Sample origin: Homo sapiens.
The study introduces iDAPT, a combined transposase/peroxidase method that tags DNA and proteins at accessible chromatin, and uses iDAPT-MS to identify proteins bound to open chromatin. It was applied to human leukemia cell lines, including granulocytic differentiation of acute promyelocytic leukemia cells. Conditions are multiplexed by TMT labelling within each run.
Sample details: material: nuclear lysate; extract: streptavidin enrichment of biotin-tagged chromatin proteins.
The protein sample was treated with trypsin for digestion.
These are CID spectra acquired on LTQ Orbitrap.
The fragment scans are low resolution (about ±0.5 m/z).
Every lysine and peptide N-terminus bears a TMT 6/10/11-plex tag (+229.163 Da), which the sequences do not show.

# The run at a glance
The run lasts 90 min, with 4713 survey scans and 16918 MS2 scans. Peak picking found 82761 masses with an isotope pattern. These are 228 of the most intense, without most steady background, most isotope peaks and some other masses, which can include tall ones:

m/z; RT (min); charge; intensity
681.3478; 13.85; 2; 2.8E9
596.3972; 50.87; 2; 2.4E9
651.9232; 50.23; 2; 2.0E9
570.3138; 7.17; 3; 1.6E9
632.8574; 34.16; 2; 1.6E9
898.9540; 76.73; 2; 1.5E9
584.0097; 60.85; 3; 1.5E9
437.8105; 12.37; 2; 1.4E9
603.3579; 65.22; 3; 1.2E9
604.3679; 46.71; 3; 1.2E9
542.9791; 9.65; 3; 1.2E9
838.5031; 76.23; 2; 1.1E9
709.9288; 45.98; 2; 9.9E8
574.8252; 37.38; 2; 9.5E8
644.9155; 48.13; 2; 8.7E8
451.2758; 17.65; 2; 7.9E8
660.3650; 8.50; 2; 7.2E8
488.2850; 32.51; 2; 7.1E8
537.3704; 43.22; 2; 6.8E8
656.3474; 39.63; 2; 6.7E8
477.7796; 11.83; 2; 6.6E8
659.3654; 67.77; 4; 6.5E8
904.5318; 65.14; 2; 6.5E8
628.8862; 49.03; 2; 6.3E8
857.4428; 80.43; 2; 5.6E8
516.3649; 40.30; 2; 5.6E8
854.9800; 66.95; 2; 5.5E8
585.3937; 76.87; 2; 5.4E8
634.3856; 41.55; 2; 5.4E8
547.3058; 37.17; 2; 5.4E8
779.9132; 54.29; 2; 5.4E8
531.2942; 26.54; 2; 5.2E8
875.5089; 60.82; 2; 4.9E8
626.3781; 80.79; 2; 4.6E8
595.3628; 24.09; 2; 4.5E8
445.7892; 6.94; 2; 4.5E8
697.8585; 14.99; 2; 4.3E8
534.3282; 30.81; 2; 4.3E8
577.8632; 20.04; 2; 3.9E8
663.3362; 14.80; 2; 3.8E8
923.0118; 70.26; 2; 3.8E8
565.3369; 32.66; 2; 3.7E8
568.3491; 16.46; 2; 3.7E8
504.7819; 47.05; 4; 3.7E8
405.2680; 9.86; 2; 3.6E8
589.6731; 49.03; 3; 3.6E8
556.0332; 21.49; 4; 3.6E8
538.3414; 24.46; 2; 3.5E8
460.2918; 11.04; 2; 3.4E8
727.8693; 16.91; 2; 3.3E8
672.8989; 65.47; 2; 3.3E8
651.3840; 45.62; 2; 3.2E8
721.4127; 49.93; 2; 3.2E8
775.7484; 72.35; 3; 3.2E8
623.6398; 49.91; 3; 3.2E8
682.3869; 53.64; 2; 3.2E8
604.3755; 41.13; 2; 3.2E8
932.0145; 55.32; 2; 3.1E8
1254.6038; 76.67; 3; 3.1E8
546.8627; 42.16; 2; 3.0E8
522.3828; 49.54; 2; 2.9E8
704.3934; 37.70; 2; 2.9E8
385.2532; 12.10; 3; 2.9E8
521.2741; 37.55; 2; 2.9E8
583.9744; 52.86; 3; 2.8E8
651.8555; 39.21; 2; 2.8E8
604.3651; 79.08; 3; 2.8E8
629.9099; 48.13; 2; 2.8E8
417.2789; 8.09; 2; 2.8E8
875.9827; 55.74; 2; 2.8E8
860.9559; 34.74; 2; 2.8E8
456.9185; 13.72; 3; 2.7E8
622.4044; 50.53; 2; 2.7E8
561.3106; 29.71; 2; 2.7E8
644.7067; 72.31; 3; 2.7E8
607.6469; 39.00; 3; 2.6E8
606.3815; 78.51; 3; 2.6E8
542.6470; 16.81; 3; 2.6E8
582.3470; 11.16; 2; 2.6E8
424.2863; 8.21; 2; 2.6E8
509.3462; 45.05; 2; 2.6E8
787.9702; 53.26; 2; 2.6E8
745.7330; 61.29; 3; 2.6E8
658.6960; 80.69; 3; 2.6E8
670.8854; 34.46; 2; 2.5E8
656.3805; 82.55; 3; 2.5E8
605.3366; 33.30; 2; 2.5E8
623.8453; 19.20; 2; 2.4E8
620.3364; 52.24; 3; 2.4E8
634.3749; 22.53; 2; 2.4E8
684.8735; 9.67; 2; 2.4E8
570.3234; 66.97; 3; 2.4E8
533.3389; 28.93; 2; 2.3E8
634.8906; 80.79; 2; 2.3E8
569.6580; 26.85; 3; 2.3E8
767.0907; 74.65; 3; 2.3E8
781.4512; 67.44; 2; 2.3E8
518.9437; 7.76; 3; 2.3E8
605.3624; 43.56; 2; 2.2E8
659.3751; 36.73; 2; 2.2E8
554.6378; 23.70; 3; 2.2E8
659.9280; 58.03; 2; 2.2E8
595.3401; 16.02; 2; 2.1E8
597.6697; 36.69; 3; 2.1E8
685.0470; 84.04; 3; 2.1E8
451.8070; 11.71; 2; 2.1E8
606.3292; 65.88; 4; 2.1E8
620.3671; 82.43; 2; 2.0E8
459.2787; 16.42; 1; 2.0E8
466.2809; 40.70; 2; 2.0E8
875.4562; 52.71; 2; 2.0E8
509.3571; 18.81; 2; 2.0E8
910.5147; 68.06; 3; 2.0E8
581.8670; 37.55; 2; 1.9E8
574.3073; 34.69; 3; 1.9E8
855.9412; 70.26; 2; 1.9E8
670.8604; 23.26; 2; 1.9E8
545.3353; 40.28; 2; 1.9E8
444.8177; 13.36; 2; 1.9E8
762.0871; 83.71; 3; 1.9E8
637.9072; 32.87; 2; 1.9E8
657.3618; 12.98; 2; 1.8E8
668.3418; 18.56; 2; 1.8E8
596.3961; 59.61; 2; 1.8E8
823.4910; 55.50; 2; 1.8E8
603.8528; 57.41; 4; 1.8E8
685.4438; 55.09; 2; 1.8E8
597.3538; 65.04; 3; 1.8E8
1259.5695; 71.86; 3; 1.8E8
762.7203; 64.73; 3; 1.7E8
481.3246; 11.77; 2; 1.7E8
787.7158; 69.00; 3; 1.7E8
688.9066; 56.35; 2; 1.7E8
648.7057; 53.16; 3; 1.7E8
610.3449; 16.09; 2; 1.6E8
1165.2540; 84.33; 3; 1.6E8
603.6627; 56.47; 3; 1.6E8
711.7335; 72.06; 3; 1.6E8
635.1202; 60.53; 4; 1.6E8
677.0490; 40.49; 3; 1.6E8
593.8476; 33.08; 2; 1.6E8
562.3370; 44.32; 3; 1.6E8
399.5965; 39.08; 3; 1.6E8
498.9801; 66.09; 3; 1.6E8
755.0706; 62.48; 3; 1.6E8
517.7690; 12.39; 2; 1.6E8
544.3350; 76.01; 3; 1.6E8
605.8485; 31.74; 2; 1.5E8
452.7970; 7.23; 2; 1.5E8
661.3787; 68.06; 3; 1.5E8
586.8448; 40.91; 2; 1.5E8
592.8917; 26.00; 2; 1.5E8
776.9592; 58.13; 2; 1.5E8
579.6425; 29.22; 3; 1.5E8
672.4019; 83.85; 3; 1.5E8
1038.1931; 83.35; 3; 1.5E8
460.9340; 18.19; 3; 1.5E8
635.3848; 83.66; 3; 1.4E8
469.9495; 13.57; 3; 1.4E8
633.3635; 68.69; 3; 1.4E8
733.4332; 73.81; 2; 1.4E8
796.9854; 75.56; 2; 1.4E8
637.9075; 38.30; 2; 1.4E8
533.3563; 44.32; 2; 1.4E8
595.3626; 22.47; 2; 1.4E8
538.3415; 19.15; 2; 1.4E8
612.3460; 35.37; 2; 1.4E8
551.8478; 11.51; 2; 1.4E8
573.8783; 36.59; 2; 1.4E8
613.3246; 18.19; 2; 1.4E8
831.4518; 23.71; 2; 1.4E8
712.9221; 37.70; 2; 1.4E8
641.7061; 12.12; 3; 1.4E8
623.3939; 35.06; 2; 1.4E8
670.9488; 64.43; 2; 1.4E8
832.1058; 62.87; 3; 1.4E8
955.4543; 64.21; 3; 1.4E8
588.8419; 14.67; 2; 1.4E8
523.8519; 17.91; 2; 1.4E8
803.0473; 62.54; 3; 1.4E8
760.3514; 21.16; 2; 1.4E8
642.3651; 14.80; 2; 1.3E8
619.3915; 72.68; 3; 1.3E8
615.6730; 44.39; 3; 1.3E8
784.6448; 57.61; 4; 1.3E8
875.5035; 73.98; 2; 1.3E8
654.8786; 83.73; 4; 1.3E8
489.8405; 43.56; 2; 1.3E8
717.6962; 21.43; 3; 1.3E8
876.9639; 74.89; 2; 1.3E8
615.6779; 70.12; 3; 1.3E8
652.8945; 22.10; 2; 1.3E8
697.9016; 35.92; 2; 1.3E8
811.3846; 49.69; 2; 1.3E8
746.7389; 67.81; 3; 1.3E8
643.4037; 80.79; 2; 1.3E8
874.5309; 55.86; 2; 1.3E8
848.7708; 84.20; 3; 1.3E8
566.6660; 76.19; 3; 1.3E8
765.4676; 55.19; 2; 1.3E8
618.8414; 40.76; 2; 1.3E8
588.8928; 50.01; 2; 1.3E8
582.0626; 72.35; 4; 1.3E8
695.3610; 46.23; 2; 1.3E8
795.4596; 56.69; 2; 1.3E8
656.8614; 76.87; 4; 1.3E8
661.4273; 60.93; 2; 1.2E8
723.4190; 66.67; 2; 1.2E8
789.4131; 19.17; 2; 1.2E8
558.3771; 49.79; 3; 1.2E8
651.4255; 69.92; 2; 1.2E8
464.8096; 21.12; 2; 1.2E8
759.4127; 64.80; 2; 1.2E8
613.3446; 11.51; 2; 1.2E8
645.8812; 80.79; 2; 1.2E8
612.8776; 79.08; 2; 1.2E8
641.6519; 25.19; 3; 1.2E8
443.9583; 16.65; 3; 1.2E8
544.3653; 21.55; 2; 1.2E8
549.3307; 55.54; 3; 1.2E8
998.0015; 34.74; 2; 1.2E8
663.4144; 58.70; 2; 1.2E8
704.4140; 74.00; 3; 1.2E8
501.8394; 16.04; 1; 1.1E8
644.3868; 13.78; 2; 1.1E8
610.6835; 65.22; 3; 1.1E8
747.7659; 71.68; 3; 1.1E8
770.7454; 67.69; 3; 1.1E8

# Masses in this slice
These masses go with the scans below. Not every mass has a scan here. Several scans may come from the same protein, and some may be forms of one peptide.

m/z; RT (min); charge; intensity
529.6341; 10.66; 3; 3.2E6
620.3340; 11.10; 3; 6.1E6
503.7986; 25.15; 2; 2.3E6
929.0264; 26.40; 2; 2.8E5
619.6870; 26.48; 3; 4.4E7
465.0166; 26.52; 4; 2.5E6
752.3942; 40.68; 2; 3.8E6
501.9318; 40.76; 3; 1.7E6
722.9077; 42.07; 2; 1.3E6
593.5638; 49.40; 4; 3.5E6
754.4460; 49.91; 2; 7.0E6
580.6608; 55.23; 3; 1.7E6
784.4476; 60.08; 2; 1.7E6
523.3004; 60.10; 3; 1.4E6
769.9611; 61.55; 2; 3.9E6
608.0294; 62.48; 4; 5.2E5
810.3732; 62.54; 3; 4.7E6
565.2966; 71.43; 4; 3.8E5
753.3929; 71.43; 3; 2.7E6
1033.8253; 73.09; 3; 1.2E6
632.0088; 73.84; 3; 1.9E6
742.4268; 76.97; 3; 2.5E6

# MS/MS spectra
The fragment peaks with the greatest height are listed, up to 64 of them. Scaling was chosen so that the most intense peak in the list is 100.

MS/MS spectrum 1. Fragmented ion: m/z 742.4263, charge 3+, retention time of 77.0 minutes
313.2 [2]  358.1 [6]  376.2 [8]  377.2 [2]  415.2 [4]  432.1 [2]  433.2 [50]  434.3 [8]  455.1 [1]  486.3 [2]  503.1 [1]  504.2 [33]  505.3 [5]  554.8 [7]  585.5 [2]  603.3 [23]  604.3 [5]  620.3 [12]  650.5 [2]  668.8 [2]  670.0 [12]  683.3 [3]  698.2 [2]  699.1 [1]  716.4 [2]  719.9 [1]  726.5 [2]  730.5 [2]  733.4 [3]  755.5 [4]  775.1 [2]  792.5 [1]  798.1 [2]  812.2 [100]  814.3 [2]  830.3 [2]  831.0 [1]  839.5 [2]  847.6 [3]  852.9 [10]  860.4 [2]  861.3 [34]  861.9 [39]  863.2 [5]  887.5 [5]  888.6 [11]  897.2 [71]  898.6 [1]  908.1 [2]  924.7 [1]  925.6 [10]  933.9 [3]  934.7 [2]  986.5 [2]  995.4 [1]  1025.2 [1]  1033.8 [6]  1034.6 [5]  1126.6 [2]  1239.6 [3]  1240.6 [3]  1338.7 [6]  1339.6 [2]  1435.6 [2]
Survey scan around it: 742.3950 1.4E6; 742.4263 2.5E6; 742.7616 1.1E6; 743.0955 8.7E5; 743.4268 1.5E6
Call: QPEVGPASMIVGNLVAGK (99%)
From: Disco-interacting protein 2 homolog A (DIP2A, Q14689)
Fragment ions: b1 358.1 | y1 376.2 | y1 isotope 377.2 | y2-H2O 415.2 | y2 433.2 | y2 isotope 434.3 | y3-H2O 486.3 | y3 504.2 | y3 isotope 505.3 | b9-H2O²⁺ 554.8 | y4 603.3 | y4 isotope 604.3 | b10²⁺ 620.3 | b11²⁺ 670.0 | b4 683.3 | b13²⁺ 755.5 | b14²⁺ 812.2 | b15-H2O²⁺ or b15-NH3²⁺ 852.9 | b15²⁺ 861.9 | y7 887.5 | b16²⁺ 897.2 | b17²⁺ or y17-H2O²⁺ 925.6 | b10 1239.6 | b10 isotope 1240.6 | b11 1338.7 | b11 isotope 1339.6

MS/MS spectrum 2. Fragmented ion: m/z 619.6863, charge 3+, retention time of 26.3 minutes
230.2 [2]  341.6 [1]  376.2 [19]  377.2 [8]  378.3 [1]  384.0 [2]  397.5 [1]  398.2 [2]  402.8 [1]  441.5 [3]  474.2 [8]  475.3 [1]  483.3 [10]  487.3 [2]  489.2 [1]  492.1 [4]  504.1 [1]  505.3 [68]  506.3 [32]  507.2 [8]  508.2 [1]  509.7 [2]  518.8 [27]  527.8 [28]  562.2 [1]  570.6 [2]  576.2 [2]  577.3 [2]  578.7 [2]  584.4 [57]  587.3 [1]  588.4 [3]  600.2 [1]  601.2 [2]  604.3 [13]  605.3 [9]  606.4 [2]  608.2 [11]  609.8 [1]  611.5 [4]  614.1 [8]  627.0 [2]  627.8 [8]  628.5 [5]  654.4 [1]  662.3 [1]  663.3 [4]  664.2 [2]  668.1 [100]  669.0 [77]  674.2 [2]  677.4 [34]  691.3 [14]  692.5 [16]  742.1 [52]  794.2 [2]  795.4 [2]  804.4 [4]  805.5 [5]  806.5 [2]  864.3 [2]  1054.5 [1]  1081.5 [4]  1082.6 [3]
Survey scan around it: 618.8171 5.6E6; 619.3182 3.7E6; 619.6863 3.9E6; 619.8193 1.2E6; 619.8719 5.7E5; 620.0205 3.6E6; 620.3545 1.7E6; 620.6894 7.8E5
Call: HEQGLSTALSVEK (99%)
From: Splicing factor 45 (RBM17, Q96I25)
Fragment ions: y1 376.2 | y2-H2O 487.3 | y2 505.3 | b8-NH3²⁺ or b8-H2O²⁺ 518.8 | b8²⁺ 527.8 | y3 604.3 | y10-H2O²⁺ 608.2 | b4-H2O 663.3 | y4 691.3 | y5 804.4

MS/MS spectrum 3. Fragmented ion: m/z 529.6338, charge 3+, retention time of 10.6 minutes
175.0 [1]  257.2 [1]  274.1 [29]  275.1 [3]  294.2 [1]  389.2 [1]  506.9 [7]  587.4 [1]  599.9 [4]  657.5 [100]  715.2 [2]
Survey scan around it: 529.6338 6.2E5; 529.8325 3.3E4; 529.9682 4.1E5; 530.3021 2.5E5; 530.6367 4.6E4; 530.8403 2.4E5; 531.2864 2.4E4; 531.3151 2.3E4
Call: KPNVDADDVR (99%)
From: Transcription initiation factor TFIID subunit 9B (TAF9B, Q9HBM6)
Fragment ions: y2 274.1 | y3 389.2 | b5²⁺ 506.9 | b1 587.4 | b7²⁺ 599.9 | b8²⁺ 657.5

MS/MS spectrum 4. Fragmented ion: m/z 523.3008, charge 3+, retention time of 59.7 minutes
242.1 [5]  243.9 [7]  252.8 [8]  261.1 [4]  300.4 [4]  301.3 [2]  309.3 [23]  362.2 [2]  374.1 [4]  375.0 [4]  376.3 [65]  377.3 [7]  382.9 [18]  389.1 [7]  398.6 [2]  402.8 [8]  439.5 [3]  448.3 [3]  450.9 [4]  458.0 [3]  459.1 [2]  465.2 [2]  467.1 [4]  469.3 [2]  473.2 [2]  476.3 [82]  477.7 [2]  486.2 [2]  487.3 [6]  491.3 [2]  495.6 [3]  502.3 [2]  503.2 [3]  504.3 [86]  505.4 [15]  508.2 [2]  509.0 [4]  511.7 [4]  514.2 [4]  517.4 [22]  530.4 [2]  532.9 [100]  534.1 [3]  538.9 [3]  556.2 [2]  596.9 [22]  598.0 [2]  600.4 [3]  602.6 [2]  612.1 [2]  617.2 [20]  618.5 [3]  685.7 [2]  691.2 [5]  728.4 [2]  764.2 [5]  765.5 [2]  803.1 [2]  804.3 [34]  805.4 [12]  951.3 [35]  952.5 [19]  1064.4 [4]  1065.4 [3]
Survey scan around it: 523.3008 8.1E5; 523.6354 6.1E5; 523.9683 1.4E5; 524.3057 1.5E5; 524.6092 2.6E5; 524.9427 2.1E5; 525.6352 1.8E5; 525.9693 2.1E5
Call: AN(deam)SMGLFLQK (50%); or other (50%)
From: Squalene synthase (FDFT1, P37268), if the peptide is right
Fragment ions: y3²⁺ 309.3 | y1 376.3 | y1 isotope 377.3 | y4²⁺ 382.9 | b6²⁺ 402.8 | y5²⁺ 439.5 | b7²⁺ 476.3 | b3 503.2 | y2 504.3 | y2 isotope 505.4 | p-H2O³⁺ 517.4 | b8²⁺ 532.9 | b9²⁺ 596.9 | y3 617.2 | b5 691.2 | b6 804.3 | b6 isotope 805.4 | b7 951.3 | b7 isotope 952.5 | b8 1064.4

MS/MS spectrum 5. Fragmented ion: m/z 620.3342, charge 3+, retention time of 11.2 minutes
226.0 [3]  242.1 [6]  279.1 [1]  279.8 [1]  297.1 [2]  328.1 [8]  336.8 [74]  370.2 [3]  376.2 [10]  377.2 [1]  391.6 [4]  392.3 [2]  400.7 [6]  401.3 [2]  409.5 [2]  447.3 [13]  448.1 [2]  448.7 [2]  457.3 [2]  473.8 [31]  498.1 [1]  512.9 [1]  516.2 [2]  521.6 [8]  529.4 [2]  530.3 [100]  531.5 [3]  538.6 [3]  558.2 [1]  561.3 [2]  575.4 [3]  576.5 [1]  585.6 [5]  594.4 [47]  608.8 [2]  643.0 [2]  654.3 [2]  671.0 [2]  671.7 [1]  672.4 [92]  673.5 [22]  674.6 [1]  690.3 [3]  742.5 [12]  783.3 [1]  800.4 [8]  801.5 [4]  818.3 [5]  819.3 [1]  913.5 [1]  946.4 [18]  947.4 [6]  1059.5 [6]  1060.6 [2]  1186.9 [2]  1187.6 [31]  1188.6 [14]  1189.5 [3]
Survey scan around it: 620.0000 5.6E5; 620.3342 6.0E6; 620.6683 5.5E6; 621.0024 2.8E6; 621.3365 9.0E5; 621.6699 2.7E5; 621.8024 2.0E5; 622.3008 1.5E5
Call: DSEEQQLQPQAK (99%)
From: BCL-6 corepressor-like protein 1 (BCORL1, Q5H9F3)
Fragment ions: y4²⁺ 336.8 | y1 376.2 | y1 isotope 377.2 | y5²⁺ 400.7 | y2 447.3 | y2 isotope 448.1 | y6²⁺ 457.3 | b6²⁺ 473.8 | y7²⁺ or b7-H2O²⁺ 521.6 | b7²⁺ 530.3 | b3 561.3 | y3 575.4 | y3 isotope 576.5 | b8²⁺ 594.4 | b9²⁺ 643.0 | y4 672.4 | y4 isotope 673.5 | b4 690.3 | b11²⁺ 742.5 | b5 818.3 | b5 isotope 819.3 | y6 913.5 | b6 946.4 | b6 isotope 947.4 | b7 1059.5 | b7 isotope 1060.6 | b8 1187.6 | b8 isotope 1188.6

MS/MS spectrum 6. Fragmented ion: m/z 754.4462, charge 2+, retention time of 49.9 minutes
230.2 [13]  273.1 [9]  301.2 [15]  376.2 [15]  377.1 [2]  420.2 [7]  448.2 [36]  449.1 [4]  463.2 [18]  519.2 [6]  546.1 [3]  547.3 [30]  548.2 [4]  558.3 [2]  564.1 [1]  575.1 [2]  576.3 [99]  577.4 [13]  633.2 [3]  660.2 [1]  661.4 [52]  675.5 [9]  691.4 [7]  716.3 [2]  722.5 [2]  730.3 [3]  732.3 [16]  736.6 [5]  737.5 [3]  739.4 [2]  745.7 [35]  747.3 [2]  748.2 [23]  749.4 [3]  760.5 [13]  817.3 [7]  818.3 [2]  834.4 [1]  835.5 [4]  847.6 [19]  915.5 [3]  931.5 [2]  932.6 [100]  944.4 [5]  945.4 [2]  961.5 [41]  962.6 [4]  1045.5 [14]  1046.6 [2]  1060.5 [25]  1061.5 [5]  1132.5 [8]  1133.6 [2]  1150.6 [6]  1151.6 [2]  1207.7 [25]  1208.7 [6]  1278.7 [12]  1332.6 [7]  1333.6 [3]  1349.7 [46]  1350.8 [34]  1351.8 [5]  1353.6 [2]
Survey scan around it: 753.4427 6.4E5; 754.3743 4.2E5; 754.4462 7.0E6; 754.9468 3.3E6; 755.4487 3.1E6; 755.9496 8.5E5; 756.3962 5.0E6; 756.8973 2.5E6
Call: AFVNVGDLSK (99%)
From: Zinc finger and BTB domain-containing protein 17 (ZBTB17, Q13105)
Fragment ions: a1 273.1 | b1 301.2 | y1 376.2 | y1 isotope 377.1 | a2 420.2 | b2 448.2 | b2 isotope 449.1 | y2 463.2 | a3 519.2 | b3 547.3 | b3 isotope 548.2 | y3 576.3 | y3 isotope 577.4 | a4 633.2 | b4 661.4 | y4 691.4 | y5-H2O 730.3 | a5 732.3 | p-H2O²⁺ 745.7 | y5 748.2 | y5 isotope 749.4 | b5 760.5 | b6 817.3 | b6 isotope 818.3 | y6 847.6 | b7-NH3 915.5 | y7-NH3 944.4 | y7-NH3 isotope 945.4 | y7 961.5 | y7 isotope 962.6 | b8 1045.5 | b8 isotope 1046.6 | y8 1060.5 | y8 isotope 1061.5 | b9 1132.5 | b9 isotope 1133.6 | y9 1207.7 | y9 isotope 1208.7

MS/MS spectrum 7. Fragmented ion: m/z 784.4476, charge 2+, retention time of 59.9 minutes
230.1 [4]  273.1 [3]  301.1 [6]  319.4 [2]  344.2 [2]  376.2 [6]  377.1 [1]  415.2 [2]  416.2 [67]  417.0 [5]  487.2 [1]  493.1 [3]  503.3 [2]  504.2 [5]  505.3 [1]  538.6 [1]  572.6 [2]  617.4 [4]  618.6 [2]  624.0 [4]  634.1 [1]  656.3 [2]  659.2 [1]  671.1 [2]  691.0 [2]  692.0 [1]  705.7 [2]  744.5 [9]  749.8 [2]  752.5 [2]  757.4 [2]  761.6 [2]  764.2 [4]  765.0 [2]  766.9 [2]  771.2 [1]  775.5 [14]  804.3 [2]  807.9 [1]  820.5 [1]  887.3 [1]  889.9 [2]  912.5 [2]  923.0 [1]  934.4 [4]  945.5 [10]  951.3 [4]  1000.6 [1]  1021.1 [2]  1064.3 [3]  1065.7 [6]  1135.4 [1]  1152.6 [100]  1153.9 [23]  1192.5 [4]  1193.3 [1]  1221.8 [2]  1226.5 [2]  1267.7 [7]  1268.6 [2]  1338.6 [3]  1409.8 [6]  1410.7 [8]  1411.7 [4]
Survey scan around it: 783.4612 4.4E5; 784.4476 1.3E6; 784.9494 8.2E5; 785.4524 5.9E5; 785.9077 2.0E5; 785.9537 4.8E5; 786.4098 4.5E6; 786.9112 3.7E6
Call: AN(deam)SMGLFLQK (90%)
From: Squalene synthase (FDFT1, P37268)
Fragment ions: a1 273.1 | b1 301.1 | y1 376.2 | y1 isotope 377.1 | b2 416.2 | b2 isotope 417.0 | y2 504.2 | y2 isotope 505.3 | y3 617.4 | y4 764.2 | p-H2O²⁺ 775.5 | b6 804.3 | b7 951.3 | b8 1064.3 | y7 1065.7 | y8 1152.6 | b9 1192.5 | b9 isotope 1193.3 | y9 1267.7 | y9 isotope 1268.6

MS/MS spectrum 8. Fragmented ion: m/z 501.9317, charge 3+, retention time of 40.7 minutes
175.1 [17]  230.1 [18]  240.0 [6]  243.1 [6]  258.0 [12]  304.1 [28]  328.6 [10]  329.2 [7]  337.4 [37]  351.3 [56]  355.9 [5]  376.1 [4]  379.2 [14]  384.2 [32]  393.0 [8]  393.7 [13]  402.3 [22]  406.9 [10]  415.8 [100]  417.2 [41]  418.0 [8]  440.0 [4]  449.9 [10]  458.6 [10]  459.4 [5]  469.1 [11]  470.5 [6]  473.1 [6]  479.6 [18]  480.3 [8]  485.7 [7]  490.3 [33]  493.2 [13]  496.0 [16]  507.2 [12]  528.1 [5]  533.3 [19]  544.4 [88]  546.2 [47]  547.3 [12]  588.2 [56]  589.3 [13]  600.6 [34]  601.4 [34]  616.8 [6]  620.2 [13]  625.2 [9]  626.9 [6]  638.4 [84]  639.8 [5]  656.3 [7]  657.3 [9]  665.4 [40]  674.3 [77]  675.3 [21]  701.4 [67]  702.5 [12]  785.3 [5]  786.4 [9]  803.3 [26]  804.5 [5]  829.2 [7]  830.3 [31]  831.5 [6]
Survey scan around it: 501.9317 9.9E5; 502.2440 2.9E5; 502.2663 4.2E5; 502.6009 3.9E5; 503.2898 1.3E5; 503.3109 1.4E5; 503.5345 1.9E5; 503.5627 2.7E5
Call: SVGDIEQELER (99%)
From: Breakpoint cluster region protein (BCR, P11274)
Fragment ions: y1 175.1 | y2 304.1 | y5-H2O²⁺ 328.6 | y5²⁺ 337.4 | b5²⁺ 351.3 | y6²⁺ 402.3 | b6²⁺ 415.8 | y3 417.2 | y3 isotope 418.0 | y7²⁺ 458.6 | b3 473.1 | b7²⁺ 479.6 | p-H2O³⁺ 496.0 | y8-H2O²⁺ 507.2 | y4-H2O 528.1 | b8²⁺ 544.4 | y4 546.2 | y4 isotope 547.3 | b4 588.2 | b4 isotope 589.3 | b9²⁺ 600.6 | y5-NH3 657.3 | b10²⁺ 665.4 | y5 674.3 | y5 isotope 675.3 | b5 701.4 | b5 isotope 702.5 | y6 803.3 | y6 isotope 804.5 | b6 830.3 | b6 isotope 831.5

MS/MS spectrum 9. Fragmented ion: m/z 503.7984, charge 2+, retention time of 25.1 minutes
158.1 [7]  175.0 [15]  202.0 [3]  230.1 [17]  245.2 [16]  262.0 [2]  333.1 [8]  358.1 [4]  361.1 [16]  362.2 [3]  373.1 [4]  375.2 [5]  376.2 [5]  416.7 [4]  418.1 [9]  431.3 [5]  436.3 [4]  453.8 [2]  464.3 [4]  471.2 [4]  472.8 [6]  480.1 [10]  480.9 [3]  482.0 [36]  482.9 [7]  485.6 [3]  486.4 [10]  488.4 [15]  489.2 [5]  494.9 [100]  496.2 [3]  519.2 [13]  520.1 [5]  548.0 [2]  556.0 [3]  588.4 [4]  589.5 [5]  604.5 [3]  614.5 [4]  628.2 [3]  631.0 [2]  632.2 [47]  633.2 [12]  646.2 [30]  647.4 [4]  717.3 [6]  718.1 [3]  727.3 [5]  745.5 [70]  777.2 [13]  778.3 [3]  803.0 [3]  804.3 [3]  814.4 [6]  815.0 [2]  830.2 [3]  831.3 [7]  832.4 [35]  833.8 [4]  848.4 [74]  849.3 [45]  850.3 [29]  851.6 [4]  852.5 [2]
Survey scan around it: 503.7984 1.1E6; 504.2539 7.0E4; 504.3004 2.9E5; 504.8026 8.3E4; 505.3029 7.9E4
Call: MGTLLSR (99%)
From: Tyrosine--tRNA ligase, mitochondrial (YARS2, Q9Y2Z4)
Fragment ions: y1 175.0 | y2 262.0 | a1 333.1 | y3-NH3 358.1 | b1 361.1 | b1 isotope 362.2 | y3 375.2 | b2 418.1 | y4-NH3 471.2 | y4 488.4 | p-H2O²⁺ 494.9 | b3 519.2 | b3 isotope 520.1 | y6-H2O 628.2 | b4 632.2 | b4 isotope 633.2 | y6 646.2 | b5-H2O 727.3 | b5 745.5 | b6-H2O 814.4 | b6 832.4

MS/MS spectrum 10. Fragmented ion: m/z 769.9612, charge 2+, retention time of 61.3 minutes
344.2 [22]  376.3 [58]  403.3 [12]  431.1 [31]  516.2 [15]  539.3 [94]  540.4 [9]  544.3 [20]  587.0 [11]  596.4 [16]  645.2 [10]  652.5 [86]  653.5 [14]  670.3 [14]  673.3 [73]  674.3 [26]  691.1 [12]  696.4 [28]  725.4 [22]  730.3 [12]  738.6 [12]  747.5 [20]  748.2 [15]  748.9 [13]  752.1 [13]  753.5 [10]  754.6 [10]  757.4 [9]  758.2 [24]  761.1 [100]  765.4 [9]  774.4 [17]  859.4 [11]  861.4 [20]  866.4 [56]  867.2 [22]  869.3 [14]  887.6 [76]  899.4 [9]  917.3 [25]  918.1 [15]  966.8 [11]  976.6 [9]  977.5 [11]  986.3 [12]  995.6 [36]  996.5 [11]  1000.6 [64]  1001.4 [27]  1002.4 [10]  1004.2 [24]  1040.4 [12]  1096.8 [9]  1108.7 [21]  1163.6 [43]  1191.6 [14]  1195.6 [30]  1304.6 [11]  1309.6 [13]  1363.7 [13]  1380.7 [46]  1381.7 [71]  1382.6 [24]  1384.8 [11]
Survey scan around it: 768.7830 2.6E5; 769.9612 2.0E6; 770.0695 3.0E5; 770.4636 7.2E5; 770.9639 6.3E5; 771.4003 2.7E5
Call: NSLETLLYK (99%)
From: Breakpoint cluster region protein (BCR, P11274)
Fragment ions: b1 344.2 | y1 376.3 | a2 403.3 | b2 431.1 | a3 516.2 | y2 539.3 | y2 isotope 540.4 | b3 544.3 | y3 652.5 | y3 isotope 653.5 | b4 673.3 | b4 isotope 674.3 | b5-NH3 757.4 | p-H2O²⁺ 761.1 | y4 765.4 | b5 774.4 | y5 866.4 | y5 isotope 867.2 | b6-H2O 869.3 | b6 887.6 | y6-H2O 977.5 | y6 995.6 | y6 isotope 996.5 | b7 1000.6 | b7 isotope 1001.4 | y7 1108.7 | b8 1163.6 | y8 1195.6

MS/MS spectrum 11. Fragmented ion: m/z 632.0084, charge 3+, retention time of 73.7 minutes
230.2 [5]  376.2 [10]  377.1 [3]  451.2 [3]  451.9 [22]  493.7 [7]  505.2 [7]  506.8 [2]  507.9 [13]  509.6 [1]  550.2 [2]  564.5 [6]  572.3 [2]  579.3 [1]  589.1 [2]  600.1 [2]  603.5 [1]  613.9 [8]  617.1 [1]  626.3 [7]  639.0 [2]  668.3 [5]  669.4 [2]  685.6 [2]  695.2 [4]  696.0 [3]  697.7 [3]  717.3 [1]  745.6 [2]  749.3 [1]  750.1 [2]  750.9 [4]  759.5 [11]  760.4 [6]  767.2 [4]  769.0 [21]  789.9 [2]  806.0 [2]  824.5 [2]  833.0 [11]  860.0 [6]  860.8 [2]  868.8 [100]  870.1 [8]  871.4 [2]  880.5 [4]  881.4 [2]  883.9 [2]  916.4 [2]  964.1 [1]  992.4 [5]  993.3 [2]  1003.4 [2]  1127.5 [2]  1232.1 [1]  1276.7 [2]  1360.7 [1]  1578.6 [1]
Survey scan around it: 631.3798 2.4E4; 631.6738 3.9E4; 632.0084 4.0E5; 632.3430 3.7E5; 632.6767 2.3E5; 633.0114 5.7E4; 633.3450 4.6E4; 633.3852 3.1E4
Call: FQIMNEIVYEK + a sodium ion in place of a proton (+21.982 Da) (site open) (90%)
From: U5 small nuclear ribonucleoprotein 200 kDa helicase (SNRNP200, O75643)
Fragment ions: y1 376.2 | b6²⁺ 507.9 | b8²⁺ 613.9 | y8²⁺ 639.0 | y3 668.3 | y3 isotope 669.4 | y10²⁺ 759.5 | y5 880.5 | y5 isotope 881.4 | b7 1127.5

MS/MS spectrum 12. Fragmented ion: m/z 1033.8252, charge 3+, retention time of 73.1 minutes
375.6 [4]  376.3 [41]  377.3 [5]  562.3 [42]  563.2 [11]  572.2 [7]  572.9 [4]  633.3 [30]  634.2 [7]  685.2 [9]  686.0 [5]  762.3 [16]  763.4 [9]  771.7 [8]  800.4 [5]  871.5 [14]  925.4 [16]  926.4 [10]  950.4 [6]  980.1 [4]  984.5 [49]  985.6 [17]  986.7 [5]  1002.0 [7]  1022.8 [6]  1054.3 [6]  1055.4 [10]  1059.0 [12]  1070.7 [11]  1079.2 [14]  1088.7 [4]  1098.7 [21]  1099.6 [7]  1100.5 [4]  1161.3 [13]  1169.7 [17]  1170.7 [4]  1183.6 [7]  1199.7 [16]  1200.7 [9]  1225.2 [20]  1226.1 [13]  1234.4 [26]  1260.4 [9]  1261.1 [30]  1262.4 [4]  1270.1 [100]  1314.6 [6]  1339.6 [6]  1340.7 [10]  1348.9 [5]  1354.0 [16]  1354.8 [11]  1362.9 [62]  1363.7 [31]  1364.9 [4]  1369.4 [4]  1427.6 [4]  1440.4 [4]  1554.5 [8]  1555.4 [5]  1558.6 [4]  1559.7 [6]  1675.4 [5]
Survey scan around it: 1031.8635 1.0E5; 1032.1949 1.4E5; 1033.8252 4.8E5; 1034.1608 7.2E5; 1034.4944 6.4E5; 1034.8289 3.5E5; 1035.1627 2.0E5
Call: SLAALDALNTDDENDEEEYEAWK (99%)
From: Microfibrillar-associated protein 1 (MFAP1, P55081)
Fragment ions: y1 376.3 | y1 isotope 377.3 | y2 562.3 | y2 isotope 563.2 | b4 572.2 | y3 633.3 | y3 isotope 634.2 | b5 685.2 | b5 isotope 686.0 | y4 762.3 | y4 isotope 763.4 | b6 800.4 | b7 871.5 | y5 925.4 | y5 isotope 926.4 | b8 984.5 | b8 isotope 985.6 | a9 1070.7 | b18-H2O²⁺ 1079.2 | b9 1098.7 | b9 isotope 1099.6 | b19²⁺ 1169.7 | y7 1183.6 | b10 1199.7 | b10 isotope 1200.7 | b20-H2O²⁺ 1225.2 | b20²⁺ 1234.4 | b21-H2O²⁺ 1260.4 | b11 1314.6 | b22²⁺ 1362.9 | y9 1427.6 | b13 1558.6

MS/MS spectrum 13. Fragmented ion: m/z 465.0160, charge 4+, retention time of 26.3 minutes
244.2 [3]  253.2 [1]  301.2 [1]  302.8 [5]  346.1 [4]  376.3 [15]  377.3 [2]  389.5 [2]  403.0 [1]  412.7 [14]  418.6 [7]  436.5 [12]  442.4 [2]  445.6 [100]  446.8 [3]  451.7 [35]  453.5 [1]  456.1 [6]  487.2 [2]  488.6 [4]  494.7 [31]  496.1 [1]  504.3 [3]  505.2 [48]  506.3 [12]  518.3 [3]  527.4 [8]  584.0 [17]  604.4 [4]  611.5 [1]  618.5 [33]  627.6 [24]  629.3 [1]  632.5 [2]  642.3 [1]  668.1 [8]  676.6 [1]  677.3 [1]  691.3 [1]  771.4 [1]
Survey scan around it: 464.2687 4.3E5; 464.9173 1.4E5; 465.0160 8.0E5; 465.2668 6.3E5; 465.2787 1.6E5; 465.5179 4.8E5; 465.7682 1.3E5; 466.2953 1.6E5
Same neutral mass as scan 2, at another charge and at about the same time. Shared peaks include that scan's b8²⁺, y1, y2 and y3.
Call: HEQGLSTALSVEK (99%)
From: Splicing factor 45 (RBM17, Q96I25)
Fragment ions: y3²⁺ 302.8 | y4²⁺ 346.1 | y1 376.3 | y1 isotope 377.3 | y2 505.2 | y2 isotope 506.3 | b8-H2O²⁺ 518.3 | b8²⁺ 527.4 | b9²⁺ 584.0 | y3 604.4 | b10-H2O²⁺ 618.5 | b10²⁺ 627.6 | b11-H2O²⁺ 668.1

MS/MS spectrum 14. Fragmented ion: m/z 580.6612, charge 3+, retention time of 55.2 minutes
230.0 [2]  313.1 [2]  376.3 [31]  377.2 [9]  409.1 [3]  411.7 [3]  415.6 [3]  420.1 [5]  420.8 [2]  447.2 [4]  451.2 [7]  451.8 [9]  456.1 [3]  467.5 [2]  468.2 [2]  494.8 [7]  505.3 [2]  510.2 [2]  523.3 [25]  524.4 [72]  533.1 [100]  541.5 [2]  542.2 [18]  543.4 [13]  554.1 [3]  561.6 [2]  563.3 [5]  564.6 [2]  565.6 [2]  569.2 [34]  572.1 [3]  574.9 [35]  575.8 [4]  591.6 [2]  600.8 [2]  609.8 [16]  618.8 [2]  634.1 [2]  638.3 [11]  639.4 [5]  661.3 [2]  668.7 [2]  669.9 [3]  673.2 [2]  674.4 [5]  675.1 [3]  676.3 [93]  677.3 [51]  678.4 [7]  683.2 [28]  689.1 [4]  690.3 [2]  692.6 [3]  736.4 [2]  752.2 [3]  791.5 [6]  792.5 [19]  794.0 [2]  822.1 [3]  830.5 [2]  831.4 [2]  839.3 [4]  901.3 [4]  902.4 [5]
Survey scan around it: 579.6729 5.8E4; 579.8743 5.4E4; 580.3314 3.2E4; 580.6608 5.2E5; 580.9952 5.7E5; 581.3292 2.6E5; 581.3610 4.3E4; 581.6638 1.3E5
Call: YGLIPGASNDFK (99%)
From: Zinc finger and BTB domain-containing protein 10 (ZBTB10, Q96DT7)
Fragment ions: y1 376.3 | y1 isotope 377.2 | b7²⁺ 451.2 | y2 523.3 | y8²⁺ 533.1 | b3 563.3 | p-H2O³⁺ 574.9 | b10²⁺ 609.8 | y3 638.3 | y3 isotope 639.4 | b4 676.3 | b4 isotope 677.3 | b11²⁺ 683.2 | b6 830.5 | y5 839.3

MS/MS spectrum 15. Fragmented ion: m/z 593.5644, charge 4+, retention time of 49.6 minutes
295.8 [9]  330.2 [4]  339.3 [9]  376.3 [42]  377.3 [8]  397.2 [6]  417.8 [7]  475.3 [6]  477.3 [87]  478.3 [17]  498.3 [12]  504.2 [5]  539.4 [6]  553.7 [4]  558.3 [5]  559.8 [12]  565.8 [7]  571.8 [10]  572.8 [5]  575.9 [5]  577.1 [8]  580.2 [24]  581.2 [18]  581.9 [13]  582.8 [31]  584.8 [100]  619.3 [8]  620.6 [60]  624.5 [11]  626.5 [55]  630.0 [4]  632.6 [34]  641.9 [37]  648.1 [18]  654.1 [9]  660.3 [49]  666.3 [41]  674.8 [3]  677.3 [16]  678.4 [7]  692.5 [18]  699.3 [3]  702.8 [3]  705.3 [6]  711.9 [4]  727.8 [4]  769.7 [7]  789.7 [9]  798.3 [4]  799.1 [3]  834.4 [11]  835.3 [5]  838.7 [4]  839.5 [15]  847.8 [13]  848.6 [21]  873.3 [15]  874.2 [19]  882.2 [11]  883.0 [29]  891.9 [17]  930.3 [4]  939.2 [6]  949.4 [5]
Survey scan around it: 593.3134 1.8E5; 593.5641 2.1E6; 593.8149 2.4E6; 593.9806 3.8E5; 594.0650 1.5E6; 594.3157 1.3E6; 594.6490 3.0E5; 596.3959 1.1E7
Call: TLNFEDQTSTDNVSITK (99%)
From: Zinc finger C3H1 domain-containing protein (ZFC3H1, O60293)
Fragment ions: y3²⁺ 295.8 | y4²⁺ 339.3 | y1 376.3 | y1 isotope 377.3 | y2 477.3 | y2 isotope 478.3 | y8²⁺ 553.7 | b3 558.3 | b9-H2O²⁺ 624.5 | y10²⁺ 648.1 | y4 677.3 | y4 isotope 678.4 | b4 705.3 | y11²⁺ 711.9 | b12²⁺ 798.3 | b5 834.4 | b5 isotope 835.3 | b13²⁺ 847.8 | b14²⁺ 891.9 | b6 949.4

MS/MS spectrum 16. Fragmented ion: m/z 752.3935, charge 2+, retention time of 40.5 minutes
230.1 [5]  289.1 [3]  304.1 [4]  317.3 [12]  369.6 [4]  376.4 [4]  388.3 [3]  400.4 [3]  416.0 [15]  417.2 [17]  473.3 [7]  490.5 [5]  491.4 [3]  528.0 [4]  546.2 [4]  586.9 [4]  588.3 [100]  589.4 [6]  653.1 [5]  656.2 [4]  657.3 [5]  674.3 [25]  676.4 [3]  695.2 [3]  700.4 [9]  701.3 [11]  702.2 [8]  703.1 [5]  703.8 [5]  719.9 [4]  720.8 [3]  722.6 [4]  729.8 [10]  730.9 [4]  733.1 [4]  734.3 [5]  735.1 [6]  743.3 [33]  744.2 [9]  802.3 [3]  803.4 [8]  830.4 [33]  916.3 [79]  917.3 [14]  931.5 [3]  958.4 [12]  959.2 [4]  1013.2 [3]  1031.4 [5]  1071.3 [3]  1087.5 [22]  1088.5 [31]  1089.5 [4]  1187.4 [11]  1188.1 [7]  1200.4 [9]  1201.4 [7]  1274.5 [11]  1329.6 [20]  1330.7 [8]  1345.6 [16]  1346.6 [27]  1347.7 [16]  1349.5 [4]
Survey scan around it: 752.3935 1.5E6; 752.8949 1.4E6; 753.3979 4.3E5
Same neutral mass as scan 8, in a different charge state and at about the same time. Shared peaks include that scan's b4, b5, b6, y2, y3, y4, y5 and y6.
Call: SVGDIEQELER (99%)
From: Breakpoint cluster region protein (BCR, P11274)
Fragment ions: a1 289.1 | y2 304.1 | b1 317.3 | a2 388.3 | b2 416.0 | y3 417.2 | b3 473.3 | y4 546.2 | b4 588.3 | b4 isotope 589.4 | y5-H2O 656.2 | y5-NH3 657.3 | y5 674.3 | b5 701.3 | p-H2O²⁺ 743.3 | y6 803.4 | b6 830.4 | y7 916.3 | y7 isotope 917.3 | b7 958.4 | b7 isotope 959.2 | y8 1031.4 | b8 1087.5 | y9 1088.5 | y9 isotope 1089.5 | y10 1187.4 | b9 1200.4 | b9 isotope 1201.4 | b10 1329.6 | b10 isotope 1330.7

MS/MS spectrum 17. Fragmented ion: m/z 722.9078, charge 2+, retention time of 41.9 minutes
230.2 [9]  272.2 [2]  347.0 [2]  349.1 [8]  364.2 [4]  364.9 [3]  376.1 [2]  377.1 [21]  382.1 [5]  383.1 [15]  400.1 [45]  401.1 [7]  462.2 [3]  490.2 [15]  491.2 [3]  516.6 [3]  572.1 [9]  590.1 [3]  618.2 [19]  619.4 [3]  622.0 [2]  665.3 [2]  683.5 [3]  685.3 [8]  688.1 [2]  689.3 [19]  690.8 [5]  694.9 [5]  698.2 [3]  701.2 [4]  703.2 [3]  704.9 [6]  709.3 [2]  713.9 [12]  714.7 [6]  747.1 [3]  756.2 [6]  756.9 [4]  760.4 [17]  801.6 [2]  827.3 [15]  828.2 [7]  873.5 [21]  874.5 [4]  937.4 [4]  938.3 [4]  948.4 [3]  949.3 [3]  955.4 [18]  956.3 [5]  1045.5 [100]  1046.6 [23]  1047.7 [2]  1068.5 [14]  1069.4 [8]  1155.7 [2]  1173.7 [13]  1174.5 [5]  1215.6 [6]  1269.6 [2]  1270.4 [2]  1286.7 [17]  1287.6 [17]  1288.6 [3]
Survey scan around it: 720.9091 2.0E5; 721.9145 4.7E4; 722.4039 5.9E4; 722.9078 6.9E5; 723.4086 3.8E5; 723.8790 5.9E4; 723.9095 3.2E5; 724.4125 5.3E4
Call: FIQAALGDQPR (99%)
From: U5 small nuclear ribonucleoprotein 200 kDa helicase (SNRNP200, O75643)
Fragment ions: y2 272.2 | a1 349.1 | b1 377.1 | y3-H2O 382.1 | y3-NH3 383.1 | y3 400.1 | y3 isotope 401.1 | a2 462.2 | b2 490.2 | b2 isotope 491.2 | y5 572.1 | b3 618.2 | b3 isotope 619.4 | y6 685.3 | b4 689.3 | p-H2O²⁺ 713.9 | y7 756.2 | b5 760.4 | y8 827.3 | y8 isotope 828.2 | b6 873.5 | b6 isotope 874.5 | y9-H2O 937.4 | y9-NH3 938.3 | y9 955.4 | y9 isotope 956.3 | b8 1045.5 | b8 isotope 1046.6 | y10 1068.5 | y10 isotope 1069.4 | b9 1173.7 | b9 isotope 1174.5

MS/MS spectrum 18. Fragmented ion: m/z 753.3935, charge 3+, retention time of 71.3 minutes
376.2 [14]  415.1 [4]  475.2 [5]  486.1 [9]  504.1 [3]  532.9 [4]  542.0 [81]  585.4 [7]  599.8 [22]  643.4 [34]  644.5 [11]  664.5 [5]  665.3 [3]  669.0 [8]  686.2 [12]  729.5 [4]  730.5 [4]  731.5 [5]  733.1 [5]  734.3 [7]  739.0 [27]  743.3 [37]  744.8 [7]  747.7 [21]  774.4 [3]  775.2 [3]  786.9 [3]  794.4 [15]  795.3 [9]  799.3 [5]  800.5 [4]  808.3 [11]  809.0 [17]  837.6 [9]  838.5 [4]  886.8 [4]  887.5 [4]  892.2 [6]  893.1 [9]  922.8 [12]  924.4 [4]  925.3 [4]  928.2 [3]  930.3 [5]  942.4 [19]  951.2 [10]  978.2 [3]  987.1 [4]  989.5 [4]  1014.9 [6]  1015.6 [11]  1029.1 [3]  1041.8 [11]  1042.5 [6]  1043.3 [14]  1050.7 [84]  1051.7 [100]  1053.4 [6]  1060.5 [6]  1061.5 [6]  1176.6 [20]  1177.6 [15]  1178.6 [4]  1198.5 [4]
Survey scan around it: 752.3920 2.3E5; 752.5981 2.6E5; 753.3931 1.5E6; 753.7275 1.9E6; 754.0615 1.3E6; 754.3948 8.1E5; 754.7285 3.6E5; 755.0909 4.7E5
Call: GQAVTLMMDATNMPAVK, carrying a sodium ion in place of a proton (+21.982 Da) at an undetermined site (90%)
From: Squalene synthase (FDFT1, P37268)
Fragment ions: y1 376.2 | b2 415.1 | y2 475.2 | b3 486.1 | b4 585.4 | b9²⁺ or y9²⁺ 599.8 | y4 643.4 | y4 isotope 644.5 | b5 or b11²⁺ 686.2 | y11²⁺ 730.5 | b12²⁺ 743.3 | p-H2O³⁺ 747.7 | y5 774.4 | y12²⁺ 786.9 | b13²⁺ 808.3 | y13²⁺ 837.6 | y14²⁺ 886.8 | y15²⁺ 922.8 | b16²⁺ 942.4 | y7 989.5 | y8 1060.5 | b9 1198.5

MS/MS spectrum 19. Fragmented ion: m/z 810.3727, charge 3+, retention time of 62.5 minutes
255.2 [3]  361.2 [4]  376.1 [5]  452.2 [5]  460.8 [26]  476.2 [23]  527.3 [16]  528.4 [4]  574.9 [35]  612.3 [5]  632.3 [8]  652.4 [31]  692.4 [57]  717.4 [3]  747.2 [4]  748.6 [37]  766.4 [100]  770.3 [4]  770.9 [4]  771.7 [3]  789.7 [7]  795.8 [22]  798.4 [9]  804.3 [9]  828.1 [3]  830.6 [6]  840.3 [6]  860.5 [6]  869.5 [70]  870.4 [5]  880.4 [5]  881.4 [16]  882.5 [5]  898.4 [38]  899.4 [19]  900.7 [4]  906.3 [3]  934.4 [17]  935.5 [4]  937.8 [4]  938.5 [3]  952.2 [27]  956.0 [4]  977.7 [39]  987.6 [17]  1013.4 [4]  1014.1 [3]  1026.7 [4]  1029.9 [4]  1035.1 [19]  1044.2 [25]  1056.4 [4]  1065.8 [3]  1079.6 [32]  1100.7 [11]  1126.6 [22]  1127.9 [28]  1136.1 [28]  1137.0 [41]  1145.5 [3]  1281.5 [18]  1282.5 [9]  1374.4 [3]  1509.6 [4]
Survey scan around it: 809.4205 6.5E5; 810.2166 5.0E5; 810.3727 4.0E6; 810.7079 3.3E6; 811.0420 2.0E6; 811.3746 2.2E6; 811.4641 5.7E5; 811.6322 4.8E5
Call: MDTDLETMDLDQGGEALAPR with a sodium ion in place of a proton (+21.982 Da) (unlocalised) (90%)
From: U5 small nuclear ribonucleoprotein 200 kDa helicase (SNRNP200, O75643)
Fragment ions: b1 361.2 | b2 476.2 | y5 527.3 | y5 isotope 528.4 | y11²⁺ 574.9 | y12²⁺ 632.3 | b4 692.4 | y14²⁺ 748.6 | b11²⁺ 766.4 | y8 770.3 | b12²⁺ 830.6 | y16-H2O²⁺ 860.5 | y16²⁺ 869.5 | y9-H2O 880.4 | y9-NH3 881.4 | y9-NH3 isotope 882.5 | y9 898.4 | y9 isotope 899.4 | a6 906.3 | b6 934.4 | b6 isotope 935.5 | b15²⁺ 952.2 | y18²⁺ 977.7 | b16²⁺ 987.6 | y19²⁺ or b17-H2O²⁺ 1035.1 | b17²⁺ 1044.2 | b18²⁺ 1079.6 | b19²⁺ 1127.9 | b9 1281.5 | b9 isotope 1282.5

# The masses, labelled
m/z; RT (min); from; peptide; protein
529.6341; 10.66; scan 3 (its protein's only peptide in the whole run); KPNVDADDVR; TAF9B (rests on one peptide)
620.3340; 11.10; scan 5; DSEEQQLQPQAK; BCORL1
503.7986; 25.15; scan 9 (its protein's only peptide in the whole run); MGTLLSR; YARS2 (rests on one peptide)
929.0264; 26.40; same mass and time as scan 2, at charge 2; HEQGLSTALSVEK; RBM17
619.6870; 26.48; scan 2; HEQGLSTALSVEK; RBM17
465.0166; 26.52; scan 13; HEQGLSTALSVEK; RBM17
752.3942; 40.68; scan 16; SVGDIEQELER; BCR
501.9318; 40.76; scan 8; SVGDIEQELER; BCR
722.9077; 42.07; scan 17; FIQAALGDQPR; SNRNP200
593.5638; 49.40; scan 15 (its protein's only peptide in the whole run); TLNFEDQTSTDNVSITK; ZFC3H1 (rests on one peptide)
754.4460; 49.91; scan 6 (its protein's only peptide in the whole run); AFVNVGDLSK; ZBTB17 (rests on one peptide)
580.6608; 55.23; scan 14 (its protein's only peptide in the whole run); YGLIPGASNDFK; ZBTB10 (rests on one peptide)
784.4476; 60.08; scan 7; AN(deam)SMGLFLQK; FDFT1
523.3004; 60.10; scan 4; AN(deam)SMGLFLQK (only a guess); FDFT1, if the peptide is right
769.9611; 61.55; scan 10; NSLETLLYK; BCR
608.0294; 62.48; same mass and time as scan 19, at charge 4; MDTDLETMDLDQGGEALAPR with a sodium ion in place of a proton (+21.982 Da) (unlocalised); SNRNP200
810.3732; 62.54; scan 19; MDTDLETMDLDQGGEALAPR with a sodium ion in place of a proton (+21.982 Da) (unlocalised); SNRNP200
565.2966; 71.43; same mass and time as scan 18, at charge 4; GQAVTLMMDATNMPAVK, carrying a sodium ion in place of a proton (+21.982 Da) at an undetermined site; FDFT1
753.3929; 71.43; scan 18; GQAVTLMMDATNMPAVK and a sodium ion in place of a proton (+21.982 Da), position not fixed by the fragments; FDFT1
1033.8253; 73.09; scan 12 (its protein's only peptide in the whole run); SLAALDALNTDDENDEEEYEAWK; MFAP1 (rests on one peptide)
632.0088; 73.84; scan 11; FQIMNEIVYEK and a sodium ion in place of a proton (+21.982 Da), position not fixed by the fragments; SNRNP200
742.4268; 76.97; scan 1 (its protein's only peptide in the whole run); QPEVGPASMIVGNLVAGK; DIP2A (rests on one peptide)

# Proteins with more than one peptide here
- Scans 7 and 18: 2 peptides of Squalene synthase (FDFT1, P37268). These scans cover residues 204-213 and 319-335 of its 417 residues. Scan 4 may belong here too.
- Scans 8, 10 and 16: 2 peptides of Breakpoint cluster region protein (BCR, P11274). These scans cover residues 27-37 and 637-645 of its 1271 residues.
- Scans 11, 17 and 19: 3 peptides of U5 small nuclear ribonucleoprotein 200 kDa helicase (SNRNP200, O75643). These scans cover residues 119-129, 387-406 and 701-711 of its 2136 residues.